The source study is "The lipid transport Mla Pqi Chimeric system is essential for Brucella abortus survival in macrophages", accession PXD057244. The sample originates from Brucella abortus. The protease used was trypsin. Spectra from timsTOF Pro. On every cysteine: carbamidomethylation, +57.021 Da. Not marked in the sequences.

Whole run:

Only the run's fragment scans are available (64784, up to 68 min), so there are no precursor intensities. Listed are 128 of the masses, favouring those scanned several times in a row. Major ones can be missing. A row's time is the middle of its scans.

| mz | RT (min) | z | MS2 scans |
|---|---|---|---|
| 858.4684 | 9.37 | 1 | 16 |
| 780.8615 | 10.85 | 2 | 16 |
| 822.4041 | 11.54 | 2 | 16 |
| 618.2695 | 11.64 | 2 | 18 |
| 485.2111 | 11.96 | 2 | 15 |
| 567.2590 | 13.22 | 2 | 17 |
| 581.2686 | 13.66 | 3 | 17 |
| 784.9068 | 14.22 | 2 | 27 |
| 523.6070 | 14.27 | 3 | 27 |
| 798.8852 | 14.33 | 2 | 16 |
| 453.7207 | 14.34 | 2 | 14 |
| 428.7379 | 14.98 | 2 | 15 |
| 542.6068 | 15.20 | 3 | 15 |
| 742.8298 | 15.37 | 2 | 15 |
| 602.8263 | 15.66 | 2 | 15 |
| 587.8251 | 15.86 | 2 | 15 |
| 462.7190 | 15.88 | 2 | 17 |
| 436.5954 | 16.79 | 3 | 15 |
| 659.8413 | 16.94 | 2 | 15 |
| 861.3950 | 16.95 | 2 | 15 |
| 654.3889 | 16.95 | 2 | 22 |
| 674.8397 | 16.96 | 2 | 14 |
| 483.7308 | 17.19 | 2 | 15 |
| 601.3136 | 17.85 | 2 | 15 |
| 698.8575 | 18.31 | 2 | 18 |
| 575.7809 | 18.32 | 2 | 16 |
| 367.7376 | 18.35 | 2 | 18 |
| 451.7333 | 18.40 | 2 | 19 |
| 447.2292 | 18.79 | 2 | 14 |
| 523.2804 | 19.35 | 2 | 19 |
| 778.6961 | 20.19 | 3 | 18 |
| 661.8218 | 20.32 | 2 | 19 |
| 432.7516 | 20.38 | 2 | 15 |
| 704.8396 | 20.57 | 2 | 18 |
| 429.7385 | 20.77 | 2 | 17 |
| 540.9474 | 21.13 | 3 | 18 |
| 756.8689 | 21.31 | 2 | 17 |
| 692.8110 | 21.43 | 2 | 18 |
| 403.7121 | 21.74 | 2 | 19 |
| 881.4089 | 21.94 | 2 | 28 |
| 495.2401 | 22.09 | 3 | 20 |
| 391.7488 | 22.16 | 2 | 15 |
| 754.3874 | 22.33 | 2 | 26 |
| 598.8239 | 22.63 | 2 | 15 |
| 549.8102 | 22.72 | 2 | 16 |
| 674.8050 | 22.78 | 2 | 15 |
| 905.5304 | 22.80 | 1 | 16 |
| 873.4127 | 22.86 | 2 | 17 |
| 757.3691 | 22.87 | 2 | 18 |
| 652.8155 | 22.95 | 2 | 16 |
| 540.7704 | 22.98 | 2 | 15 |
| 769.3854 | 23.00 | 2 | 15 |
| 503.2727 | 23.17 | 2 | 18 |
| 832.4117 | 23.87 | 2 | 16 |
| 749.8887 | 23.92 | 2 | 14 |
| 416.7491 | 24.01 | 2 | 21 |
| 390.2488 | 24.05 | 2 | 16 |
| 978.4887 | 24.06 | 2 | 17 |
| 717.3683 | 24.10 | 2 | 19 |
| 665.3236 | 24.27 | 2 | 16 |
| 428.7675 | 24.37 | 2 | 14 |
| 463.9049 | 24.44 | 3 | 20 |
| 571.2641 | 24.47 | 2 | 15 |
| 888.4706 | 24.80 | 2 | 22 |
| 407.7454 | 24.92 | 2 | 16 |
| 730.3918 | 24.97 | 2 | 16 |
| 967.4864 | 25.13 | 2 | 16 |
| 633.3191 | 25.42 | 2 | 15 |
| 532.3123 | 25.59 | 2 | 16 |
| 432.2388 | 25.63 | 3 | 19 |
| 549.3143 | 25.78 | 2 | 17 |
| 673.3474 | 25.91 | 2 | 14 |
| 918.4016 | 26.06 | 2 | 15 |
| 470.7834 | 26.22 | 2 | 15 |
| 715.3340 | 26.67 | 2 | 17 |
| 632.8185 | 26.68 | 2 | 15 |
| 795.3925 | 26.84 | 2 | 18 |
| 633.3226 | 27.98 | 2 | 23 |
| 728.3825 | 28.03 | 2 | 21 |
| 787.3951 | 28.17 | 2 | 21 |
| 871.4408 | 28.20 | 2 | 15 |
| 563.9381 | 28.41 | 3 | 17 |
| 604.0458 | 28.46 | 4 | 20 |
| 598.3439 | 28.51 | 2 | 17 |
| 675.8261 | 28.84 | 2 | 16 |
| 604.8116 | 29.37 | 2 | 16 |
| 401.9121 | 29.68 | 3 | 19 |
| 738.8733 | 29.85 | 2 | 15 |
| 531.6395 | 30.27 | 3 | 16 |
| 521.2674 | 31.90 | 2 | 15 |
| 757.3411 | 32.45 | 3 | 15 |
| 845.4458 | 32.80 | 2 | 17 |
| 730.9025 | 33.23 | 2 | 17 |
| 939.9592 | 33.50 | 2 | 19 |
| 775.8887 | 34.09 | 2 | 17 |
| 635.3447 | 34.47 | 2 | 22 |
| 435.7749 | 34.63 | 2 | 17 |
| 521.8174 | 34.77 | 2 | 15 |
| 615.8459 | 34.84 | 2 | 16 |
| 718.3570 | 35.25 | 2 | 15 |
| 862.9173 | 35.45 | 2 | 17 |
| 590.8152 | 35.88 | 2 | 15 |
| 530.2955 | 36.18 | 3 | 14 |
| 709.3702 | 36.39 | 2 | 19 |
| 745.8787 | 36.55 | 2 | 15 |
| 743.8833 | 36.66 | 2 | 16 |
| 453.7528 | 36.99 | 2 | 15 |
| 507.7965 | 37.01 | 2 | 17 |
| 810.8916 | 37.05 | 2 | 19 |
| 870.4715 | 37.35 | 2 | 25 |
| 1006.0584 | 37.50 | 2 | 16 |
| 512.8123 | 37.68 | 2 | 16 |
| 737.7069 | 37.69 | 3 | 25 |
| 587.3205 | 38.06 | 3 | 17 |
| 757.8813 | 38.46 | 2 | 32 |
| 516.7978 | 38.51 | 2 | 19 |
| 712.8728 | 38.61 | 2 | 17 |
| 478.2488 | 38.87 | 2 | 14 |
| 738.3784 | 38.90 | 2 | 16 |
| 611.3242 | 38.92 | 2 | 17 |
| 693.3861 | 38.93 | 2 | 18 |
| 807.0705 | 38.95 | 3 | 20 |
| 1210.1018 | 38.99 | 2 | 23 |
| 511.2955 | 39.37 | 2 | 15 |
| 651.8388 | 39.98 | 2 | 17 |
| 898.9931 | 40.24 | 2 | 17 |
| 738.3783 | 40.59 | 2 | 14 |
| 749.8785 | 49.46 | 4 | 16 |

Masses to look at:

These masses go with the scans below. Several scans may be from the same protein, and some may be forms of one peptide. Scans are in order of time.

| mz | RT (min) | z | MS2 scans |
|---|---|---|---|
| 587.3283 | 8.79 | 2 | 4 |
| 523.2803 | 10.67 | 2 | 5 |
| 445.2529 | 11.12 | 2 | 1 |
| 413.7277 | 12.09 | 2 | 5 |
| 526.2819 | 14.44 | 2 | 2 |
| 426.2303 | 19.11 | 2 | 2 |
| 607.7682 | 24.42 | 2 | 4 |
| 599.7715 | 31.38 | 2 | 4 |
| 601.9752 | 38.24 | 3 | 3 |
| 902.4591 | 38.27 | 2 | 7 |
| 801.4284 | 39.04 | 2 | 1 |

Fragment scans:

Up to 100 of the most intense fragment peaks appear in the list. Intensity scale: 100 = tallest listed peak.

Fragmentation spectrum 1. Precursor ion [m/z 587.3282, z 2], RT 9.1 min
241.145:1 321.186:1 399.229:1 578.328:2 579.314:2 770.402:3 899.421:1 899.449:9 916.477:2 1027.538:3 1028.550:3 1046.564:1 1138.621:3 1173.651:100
Annotation: 1173.651: prec | 899.449: b7 | 770.402: b6 | 1028.550: b8 M+1 | 1027.538: b8 | 578.328: prec-H2O^2 | 399.229: b3 | 321.186: b5^2
Best hit: IERLEEEKK
Certainty: confident, 99%

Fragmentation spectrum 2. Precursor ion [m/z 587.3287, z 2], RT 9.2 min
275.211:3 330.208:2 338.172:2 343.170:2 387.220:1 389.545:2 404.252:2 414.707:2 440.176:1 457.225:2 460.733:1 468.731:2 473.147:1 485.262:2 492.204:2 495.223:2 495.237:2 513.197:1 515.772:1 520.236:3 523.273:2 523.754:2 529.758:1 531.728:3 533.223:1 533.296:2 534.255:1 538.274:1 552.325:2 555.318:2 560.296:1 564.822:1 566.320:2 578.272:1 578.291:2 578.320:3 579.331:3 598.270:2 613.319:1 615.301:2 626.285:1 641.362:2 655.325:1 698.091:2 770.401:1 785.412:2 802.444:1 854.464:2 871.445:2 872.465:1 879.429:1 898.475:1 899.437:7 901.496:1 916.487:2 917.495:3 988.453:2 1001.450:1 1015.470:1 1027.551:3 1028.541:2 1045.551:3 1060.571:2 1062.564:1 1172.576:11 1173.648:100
Same precursor as scan 1 and at about the same time. Recurring here: that scan's b6, b7 and b8.
Annotation: 1173.648: prec | 899.437: b7 | 1027.551: b8 | 275.211: y2 | 578.320: prec-H2O^2 | 641.362: b5 | 533.296: y4 | 1060.571: y8 | 404.252: y3 | 387.220: y3-NH3 | 770.401: b6
Best hit: IERLEEEKK
Certainty: fairly confident, 90%

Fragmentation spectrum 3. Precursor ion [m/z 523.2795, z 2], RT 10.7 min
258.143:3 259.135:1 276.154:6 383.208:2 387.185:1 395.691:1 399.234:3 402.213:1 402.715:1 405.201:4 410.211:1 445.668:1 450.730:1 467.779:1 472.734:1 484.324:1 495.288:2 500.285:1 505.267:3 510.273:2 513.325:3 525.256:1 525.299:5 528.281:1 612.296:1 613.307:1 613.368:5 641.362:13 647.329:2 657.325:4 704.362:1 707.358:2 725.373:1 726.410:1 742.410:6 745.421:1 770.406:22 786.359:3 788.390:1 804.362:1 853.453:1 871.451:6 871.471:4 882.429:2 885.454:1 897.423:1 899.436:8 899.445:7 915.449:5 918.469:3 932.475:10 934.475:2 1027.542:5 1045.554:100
Relative to scan 1, this peptide measures about 128.10 Da lighter. Recurring here: that scan's b3, b6 and b7.
Annotation: 1045.554: prec | 770.406: b6 | 641.362: b5 | 932.475: y7 | 899.445: b7 | 871.451: a7 | 276.154: y2 | 742.410: a6 | 613.368: a5 | 915.449: y7-NH3 | 405.201: y3 | 399.234: b3 | 258.143: y2-H2O | 495.288: b4-NH3 | 882.429: b7-NH3 | 647.329: y5 | 387.185: y3-H2O | 402.715: y6^2 M+1 | 402.213: y6^2 | 528.281: int. ERLE
Best hit: IERLEEEK
Certainty: confident, 99%

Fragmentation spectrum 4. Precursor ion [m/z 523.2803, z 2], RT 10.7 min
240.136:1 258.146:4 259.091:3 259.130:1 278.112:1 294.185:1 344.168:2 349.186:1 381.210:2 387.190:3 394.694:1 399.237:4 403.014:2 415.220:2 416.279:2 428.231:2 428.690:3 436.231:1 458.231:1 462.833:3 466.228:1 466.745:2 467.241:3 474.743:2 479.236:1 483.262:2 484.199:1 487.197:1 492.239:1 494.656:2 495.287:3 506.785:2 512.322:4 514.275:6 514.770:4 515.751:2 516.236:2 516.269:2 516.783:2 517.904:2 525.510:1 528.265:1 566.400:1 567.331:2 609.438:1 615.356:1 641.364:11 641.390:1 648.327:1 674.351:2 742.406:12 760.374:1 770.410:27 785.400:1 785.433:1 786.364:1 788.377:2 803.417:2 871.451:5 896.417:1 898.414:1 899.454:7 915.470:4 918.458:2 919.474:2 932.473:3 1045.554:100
The same precursor as scan 3 and at about the same time. Recurring here: scan 3's b3, b5, b6, b7 and y7.
Annotation: 1045.554: prec | 770.410: b6 | 641.364: b5 | 899.454: b7 | 514.275: prec-H2O^2 | 871.451: a7 | 399.237: b3 | 514.770: prec-NH3^2 | 258.146: y2-H2O | 512.322: b4 | 387.190: y3-H2O | 932.473: y7 | 466.745: y7^2 | 516.236: y4-H2O | 458.231: y7-NH3^2 | 259.130: y2-NH3
Best hit: IERLEEEK
Certainty: confident, 99%

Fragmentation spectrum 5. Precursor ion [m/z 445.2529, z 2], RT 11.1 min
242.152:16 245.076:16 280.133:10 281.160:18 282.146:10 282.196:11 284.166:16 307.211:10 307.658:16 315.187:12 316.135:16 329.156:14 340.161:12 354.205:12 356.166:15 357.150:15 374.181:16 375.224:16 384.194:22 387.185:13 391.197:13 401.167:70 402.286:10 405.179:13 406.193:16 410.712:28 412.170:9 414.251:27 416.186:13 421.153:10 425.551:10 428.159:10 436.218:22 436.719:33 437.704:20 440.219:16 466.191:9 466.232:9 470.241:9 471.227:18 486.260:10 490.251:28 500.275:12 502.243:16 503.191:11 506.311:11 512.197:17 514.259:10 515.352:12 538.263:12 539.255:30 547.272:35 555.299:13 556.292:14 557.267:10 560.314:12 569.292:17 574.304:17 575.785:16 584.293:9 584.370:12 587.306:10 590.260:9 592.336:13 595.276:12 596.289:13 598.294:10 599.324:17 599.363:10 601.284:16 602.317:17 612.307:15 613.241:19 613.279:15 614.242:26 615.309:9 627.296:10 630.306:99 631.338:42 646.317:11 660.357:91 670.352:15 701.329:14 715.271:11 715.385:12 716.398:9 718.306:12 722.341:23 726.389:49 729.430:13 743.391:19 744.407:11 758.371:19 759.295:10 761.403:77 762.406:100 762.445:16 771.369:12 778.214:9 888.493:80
Annotation: 630.306: b6 | 660.357: y6 | 761.403: y7 | 401.167: int. IGDD | 547.272: y5 | 490.251: y4 | 743.391: b7 | 602.317: a6 | 375.224: y3 | 613.279: b6-NH3 | 387.185: int. TIGD
Best hit: KTIGDDIK
Certainty: confident, 99%

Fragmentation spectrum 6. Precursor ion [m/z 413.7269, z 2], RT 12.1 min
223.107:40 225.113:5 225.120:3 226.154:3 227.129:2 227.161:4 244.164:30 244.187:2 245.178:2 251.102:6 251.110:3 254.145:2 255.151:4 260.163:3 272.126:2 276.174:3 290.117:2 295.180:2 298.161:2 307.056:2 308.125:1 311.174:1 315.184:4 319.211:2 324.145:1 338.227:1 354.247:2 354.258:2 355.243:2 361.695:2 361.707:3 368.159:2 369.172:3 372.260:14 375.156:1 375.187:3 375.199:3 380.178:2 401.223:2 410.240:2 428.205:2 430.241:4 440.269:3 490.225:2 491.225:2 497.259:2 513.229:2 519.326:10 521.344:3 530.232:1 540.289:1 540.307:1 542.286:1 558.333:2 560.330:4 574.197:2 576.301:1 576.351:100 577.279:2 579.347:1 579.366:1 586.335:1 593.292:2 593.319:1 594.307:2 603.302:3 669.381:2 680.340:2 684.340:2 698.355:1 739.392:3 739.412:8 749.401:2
Annotation: 576.351: y5 | 223.107: a2 | 244.164: y2 | 372.260: y3 | 519.326: y4 | 739.412: y6 | 251.102: b2 | 430.241: int. GFKP | 260.163: y4^2 | 226.154: y2-H2O | 361.695: y6-NH3^2 | 354.247: y3-H2O | 368.159: int. YGF | 290.117: b3-H2O | 680.340: b6 | 308.125: b3
Best hit: SYGFKPK
Certainty: confident, 99%

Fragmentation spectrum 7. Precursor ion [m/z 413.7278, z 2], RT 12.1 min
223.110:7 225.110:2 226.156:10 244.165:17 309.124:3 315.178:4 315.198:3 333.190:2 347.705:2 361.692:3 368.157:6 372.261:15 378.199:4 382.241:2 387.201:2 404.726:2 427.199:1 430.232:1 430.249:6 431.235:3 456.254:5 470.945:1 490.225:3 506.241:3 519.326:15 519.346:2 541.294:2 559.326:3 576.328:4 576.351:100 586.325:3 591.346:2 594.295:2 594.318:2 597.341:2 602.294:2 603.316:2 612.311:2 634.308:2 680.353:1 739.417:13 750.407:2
The same precursor as scan 6 and at about the same time. Shared peaks include that scan's b6, y2, y3, y4, y5 and y6.
Annotation: 576.351: y5 | 244.165: y2 | 372.261: y3 | 519.326: y4 | 739.417: y6 | 226.156: y2-H2O | 223.110: a2 | 361.692: y6-NH3^2 | 559.326: y5-NH3 | 404.726: prec-H2O^2 | 333.190: int. GFK | 680.353: b6
Best hit: SYGFKPK
Certainty: confident, 99%

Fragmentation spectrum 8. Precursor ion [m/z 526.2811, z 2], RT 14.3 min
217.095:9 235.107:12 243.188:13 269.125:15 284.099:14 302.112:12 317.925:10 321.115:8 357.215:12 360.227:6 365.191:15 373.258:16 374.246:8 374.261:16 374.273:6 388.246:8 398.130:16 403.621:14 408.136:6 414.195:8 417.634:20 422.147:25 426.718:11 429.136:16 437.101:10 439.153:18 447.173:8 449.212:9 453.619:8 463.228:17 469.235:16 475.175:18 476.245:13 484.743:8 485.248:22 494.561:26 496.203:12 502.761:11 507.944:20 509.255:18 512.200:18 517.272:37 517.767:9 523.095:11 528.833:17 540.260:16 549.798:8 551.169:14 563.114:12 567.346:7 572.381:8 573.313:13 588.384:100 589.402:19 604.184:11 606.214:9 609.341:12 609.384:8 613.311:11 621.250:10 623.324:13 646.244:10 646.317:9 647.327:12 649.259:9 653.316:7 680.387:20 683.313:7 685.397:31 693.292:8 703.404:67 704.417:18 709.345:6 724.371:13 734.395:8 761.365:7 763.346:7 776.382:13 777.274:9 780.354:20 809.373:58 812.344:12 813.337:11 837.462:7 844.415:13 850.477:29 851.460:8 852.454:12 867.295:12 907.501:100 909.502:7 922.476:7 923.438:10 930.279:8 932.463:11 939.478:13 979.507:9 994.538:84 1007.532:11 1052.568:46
Annotation: 907.501: y8 | 588.384: y5 | 994.538: y9 | 703.404: y6 | 517.272: prec-H2O^2 | 685.397: y6-H2O | 850.477: y7 | 373.258: y3 | 517.767: prec-NH3^2
Best hit: GSGFDSKVVR
Certainty: confident, 99%

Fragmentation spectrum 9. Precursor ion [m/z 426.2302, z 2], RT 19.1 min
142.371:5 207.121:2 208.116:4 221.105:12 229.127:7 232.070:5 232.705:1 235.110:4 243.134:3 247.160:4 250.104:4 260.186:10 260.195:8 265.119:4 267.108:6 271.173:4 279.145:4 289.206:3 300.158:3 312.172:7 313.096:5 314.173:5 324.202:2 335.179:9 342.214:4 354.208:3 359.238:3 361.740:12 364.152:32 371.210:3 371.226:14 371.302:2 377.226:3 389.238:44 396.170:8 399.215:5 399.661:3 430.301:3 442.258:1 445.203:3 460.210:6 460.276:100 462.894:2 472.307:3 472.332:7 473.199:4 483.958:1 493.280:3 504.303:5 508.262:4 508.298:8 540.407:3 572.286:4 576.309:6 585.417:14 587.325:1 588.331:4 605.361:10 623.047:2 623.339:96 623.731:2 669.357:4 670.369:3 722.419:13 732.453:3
Annotation: 460.276: y4 | 623.339: y5 | 389.238: y3 | 371.226: y3-H2O | 260.195: y2 | 312.172: y5^2 | 314.173: int. AEL | 243.134: int. EL | 445.203: b4-H2O | 442.258: y4-H2O
Best hit: EVYAELK
Certainty: confident, 98%

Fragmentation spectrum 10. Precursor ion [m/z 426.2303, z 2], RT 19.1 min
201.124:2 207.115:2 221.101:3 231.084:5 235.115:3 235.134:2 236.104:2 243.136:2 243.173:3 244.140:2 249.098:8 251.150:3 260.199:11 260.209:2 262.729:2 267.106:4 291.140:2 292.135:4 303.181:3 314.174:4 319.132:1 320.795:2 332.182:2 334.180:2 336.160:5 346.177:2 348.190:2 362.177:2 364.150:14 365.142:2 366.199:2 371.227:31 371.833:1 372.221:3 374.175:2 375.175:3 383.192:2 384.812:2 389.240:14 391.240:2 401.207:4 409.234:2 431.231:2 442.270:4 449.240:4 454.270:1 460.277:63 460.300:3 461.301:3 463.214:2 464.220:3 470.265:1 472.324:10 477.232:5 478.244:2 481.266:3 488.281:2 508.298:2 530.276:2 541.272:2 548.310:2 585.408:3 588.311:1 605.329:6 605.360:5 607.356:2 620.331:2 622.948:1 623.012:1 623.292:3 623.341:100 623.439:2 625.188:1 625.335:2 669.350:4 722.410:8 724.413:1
The same precursor as scan 9 and at about the same time. The peaks in common include scan 9's y2, y3, y4 and y5.
Annotation: 623.341: y5 | 460.277: y4 | 371.227: y3-H2O | 389.240: y3 | 364.150: int. YAE | 260.199: y2 | 722.410: y6 | 605.329: y5-H2O | 477.232: int. YAEL | 442.270: y4-H2O | 243.173: y2-NH3 | 243.136: int. EL | 334.180: int. VYA | 201.124: a2 | 374.175: b3-H2O
Best hit: EVYAELK
Certainty: confident, 99%

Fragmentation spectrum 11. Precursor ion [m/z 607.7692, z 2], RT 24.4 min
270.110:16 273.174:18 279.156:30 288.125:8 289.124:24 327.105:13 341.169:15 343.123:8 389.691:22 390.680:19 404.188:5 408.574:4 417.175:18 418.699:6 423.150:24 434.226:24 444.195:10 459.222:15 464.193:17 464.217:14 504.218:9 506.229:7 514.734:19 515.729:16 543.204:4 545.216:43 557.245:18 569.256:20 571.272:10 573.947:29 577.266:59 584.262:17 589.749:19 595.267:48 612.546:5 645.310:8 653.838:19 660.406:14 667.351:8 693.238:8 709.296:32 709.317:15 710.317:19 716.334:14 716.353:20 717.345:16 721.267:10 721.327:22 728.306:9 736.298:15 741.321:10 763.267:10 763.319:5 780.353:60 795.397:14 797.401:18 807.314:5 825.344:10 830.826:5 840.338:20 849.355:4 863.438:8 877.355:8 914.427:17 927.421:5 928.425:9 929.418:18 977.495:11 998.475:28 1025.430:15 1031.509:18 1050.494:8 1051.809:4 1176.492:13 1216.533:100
Annotation: 780.353: y6 | 577.266: y4-H2O | 595.267: y4 | 998.475: y8 | 716.353: y6-CH4SO | 390.680: y6^2 | 557.245: y9^2 | 417.175: b4-H2O | 270.110: b3-H2O | 709.317: y5 | 464.217: y7^2 | 763.267: b7-NH3 | 288.125: b3 | 506.229: b5 | 763.319: y6-NH3 | 927.421: y7
Best hit: TDAFANCLM(+15.99)R
Certainty: confident, 99%

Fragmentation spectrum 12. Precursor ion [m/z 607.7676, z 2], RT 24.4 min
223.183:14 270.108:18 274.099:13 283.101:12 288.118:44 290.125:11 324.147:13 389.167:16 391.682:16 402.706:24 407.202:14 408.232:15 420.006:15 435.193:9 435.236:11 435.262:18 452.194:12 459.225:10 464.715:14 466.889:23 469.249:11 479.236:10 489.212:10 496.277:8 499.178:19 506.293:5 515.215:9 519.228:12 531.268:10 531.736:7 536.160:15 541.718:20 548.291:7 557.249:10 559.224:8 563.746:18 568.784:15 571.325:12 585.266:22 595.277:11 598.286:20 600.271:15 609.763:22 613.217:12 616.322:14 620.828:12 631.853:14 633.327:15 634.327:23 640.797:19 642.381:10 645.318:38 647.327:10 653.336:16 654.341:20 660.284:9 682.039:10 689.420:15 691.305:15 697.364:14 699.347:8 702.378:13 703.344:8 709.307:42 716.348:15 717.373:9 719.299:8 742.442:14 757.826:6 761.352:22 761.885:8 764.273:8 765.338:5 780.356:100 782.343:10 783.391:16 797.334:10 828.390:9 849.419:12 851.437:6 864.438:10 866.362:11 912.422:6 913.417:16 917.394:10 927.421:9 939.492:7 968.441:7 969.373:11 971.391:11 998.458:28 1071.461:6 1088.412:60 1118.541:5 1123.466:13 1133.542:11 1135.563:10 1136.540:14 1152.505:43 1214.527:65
The same precursor as scan 11 and at about the same time. Shared peaks include scan 11's b3, y4, y5, y6, y7, y8 and y9^2.
Annotation: 780.356: y6 | 1214.527: prec | 288.118: b3 | 709.307: y5 | 645.318: y5-CH4SO | 998.458: y8 | 270.108: b3-H2O | 716.348: y6-CH4SO | 595.277: y4 | 435.236: y3 | 531.268: y4-CH4SO | 557.249: y9^2 | 435.193: b4 | 927.421: y7
Best hit: TDAFANCLM(+15.99)R
Certainty: confident, 99%

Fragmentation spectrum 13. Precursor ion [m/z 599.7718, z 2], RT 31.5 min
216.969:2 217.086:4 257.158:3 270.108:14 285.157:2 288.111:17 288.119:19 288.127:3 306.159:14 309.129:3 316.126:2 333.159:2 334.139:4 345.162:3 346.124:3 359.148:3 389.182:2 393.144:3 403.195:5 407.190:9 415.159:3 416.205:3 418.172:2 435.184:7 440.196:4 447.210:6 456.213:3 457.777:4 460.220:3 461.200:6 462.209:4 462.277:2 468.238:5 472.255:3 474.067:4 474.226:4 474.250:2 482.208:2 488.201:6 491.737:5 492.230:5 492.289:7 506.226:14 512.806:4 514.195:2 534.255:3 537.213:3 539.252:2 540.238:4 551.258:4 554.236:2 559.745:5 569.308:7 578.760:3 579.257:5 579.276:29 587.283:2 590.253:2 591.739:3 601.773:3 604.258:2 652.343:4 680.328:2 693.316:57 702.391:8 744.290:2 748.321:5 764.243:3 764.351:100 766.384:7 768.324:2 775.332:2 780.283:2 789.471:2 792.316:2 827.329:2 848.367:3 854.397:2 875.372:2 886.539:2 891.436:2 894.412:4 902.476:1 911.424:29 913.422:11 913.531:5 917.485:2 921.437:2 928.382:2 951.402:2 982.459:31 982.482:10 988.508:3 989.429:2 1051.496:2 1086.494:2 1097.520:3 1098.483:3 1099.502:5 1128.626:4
Relative to scan 12, this peptide measures about 15.99 Da lighter. Shared peaks include that scan's b3 and b4. Shifted by that mass: scan 12's y4 to 579.276, y5 to 693.316, y6 to 764.351, y7 to 911.424, y8 to 982.459.
Annotation: 764.351: y6 | 693.316: y5 | 982.459: y8 | 579.276: y4 | 911.424: y7 | 288.119: b3 | 306.159: y2 | 270.108: b3-H2O | 506.226: b5 | 407.190: a4 | 435.184: b4 | 491.737: y8^2 | 540.238: y9-H2O^2 | 894.412: y7-NH3 | 334.139: int. DAF | 217.086: b2 | 456.213: y7^2 | 333.159: int. FAN | 780.283: b7 | 875.372: b8-H2O
Best hit: TDAFANCLMR
Certainty: confident, 99%

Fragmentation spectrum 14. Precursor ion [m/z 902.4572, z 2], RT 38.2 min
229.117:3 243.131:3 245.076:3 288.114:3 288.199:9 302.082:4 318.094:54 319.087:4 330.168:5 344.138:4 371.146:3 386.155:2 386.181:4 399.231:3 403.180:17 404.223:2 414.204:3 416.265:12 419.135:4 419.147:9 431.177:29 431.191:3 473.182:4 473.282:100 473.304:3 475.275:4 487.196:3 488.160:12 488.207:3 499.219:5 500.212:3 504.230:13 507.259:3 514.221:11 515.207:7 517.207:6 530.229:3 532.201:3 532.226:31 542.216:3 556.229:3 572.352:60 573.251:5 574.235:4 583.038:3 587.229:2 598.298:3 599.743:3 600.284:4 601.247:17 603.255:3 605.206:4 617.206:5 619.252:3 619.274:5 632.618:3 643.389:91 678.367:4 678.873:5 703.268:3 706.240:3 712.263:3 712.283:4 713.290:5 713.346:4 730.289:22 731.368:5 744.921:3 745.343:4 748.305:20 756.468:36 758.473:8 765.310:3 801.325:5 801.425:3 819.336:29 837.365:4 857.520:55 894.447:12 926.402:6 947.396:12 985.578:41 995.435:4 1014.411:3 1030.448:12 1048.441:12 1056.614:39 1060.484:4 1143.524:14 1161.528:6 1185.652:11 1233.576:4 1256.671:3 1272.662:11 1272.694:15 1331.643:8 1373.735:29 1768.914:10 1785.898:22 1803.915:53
Annotation: 473.282: y4 | 643.389: y6 | 572.352: y5 | 857.520: y8 | 318.094: b3 | 1803.915: prec | 985.578: y9 | 1056.614: y10 | 756.468: y7 | 532.226: b5 | 431.177: b4 | 819.336: b8 | 1373.735: y13 | 730.289: b7-H2O | 748.305: b7 | 403.180: a4 | 601.247: b6-H2O | 1272.694: y12 | 1143.524: b11-H2O | 504.230: a5 | 1048.441: b10 | 947.396: b9 | 416.265: y3 | 514.221: b5-H2O | 1185.652: y11 | 288.199: y2 | 1331.643: b13 | 1161.528: b11 | 801.325: b8-H2O | 330.168: int. DIT | 678.873: y13-H2O^2 M+1 | 678.367: y13-H2O^2 | 229.117: int. DI | 619.252: b6 | 801.425: y15^2 | 399.231: y3-NH3
Best hit: SDDITSEAQTIAVGQLR
Certainty: confident, 99%

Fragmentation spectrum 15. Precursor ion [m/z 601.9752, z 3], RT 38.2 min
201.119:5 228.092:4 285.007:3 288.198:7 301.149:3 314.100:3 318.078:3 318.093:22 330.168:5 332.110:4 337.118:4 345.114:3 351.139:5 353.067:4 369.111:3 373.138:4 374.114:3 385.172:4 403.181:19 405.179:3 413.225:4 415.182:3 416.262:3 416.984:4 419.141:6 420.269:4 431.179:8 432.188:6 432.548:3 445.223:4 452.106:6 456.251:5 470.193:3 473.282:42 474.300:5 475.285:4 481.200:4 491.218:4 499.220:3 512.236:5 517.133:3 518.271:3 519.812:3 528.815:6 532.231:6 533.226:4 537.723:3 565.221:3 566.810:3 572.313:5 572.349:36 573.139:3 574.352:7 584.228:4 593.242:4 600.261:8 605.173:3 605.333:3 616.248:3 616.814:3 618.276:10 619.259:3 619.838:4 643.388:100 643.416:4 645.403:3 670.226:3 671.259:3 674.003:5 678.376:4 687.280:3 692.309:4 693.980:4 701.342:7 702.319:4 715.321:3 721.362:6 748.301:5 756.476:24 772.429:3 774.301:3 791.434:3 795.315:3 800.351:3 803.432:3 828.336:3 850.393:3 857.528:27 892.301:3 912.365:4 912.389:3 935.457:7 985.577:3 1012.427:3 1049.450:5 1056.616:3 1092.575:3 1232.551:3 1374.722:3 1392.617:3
Same neutral mass as scan 14, at another charge and at about the same time. Shared peaks include scan 14's y3, y4, y5, y6, y7, y8, y9 and y10.
Annotation: 643.388: y6 | 473.282: y4 | 572.349: y5 | 857.528: y8 | 756.476: y7 | 318.093: b3 | 403.181: a4 | 431.179: b4 | 288.198: y2 | 532.231: b5 | 528.815: y10^2 | 748.301: b7 | 330.168: int. DIT | 456.251: y4-NH3 | 678.376: y13-H2O^2 | 519.812: y10-H2O^2 | 619.259: b6 | 985.577: y9 | 416.262: y3 | 1056.616: y10 | 301.149: int. AQT | 1232.551: b12
Best hit: SDDITSEAQTIAVGQLR
Certainty: confident, 99%

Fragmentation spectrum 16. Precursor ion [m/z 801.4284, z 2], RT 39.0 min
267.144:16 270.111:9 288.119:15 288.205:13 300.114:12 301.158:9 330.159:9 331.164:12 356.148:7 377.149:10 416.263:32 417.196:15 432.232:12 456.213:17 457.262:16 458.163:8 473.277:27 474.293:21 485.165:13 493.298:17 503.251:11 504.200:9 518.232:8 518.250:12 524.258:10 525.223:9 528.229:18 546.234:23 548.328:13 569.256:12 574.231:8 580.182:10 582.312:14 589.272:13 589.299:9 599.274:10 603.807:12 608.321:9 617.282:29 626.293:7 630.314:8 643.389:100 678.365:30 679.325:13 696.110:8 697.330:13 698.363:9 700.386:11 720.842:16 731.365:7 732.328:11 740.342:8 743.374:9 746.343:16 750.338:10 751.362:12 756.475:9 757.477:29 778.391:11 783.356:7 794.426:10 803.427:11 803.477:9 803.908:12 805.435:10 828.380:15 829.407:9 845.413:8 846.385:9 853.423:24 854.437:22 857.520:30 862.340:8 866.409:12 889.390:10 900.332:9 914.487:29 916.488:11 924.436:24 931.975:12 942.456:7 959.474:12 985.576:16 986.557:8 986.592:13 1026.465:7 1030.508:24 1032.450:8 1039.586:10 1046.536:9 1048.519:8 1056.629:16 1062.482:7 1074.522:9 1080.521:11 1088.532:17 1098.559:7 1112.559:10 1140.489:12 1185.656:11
Against scan 14, the neutral mass is about 202.06 Da lighter. Recurring here: that scan's y3, y4, y6, y7, y8, y9, y10 and y11. Shifted by that mass: scan 14's b6 to 417.196 (b4 here), b7 to 546.234 (b5 here), b8 to 617.282 (b6 here), b10 to 846.385 (b8 here), b11 to 959.474 (b9 here).
Annotation: 643.389: y6 | 416.263: y3 | 678.365: y13-H2O^2 | 857.520: y8 | 617.282: b6 | 473.277: y4 | 1030.508: b10 | 546.234: b5 | 528.229: b5-H2O | 493.298: y9^2 | 1056.629: y10 | 985.576: y9 | 417.196: b4 | 828.380: b8-H2O | 288.119: int. SEA | 288.205: y2 | 518.250: a5 | 959.474: b9 | 1185.656: y11 | 599.274: b6-H2O | 1039.586: y10-NH3 | 1112.559: b11-NH3 | 846.385: b8 | 270.111: int. SEA-H2O | 756.475: y7 | 942.456: b9-NH3
Best hit: DITSEAQTIAVGQLR
Certainty: confident, 99%

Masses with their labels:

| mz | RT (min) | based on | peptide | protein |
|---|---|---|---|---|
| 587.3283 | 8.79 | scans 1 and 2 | IERLEEEKK | BruAb1_1737 |
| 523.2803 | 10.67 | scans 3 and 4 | IERLEEEK | BruAb1_1737 |
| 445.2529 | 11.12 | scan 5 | KTIGDDIK | BruAb1_1737 |
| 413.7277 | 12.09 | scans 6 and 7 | SYGFKPK | Lipoprotein, hypothetical (Q57AB7) |
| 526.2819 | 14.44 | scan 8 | GSGFDSKVVR | BruAb1_1737 |
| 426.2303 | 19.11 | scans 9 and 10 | EVYAELK | BruAb1_1737 |
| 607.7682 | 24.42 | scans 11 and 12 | TDAFANCLM(+15.99)R | Lipoprotein, hypothetical (Q57AB7) |
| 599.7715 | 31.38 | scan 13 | TDAFANCLMR | Lipoprotein, hypothetical (Q57AB7) |
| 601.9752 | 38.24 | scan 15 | SDDITSEAQTIAVGQLR | BruAb1_1737 |
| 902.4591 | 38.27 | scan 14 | SDDITSEAQTIAVGQLR | BruAb1_1737 |
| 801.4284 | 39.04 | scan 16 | DITSEAQTIAVGQLR | BruAb1_1737 |

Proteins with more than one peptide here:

- Scans 1, 2, 3, 4, 5, 8, 9, 10, 14, 15 and 16: 7 peptides of UPF0335 protein BruAb1_1737 (BruAb1_1737, Q57BC9). These scans cover residues 2-18 and 24-56 of its 86 residues.
- Scans 6, 7, 11, 12 and 13: 2 peptides of Lipoprotein, hypothetical (BruAb1_2121, Q57AB7). These scans cover residues 52-68 of its 107 residues.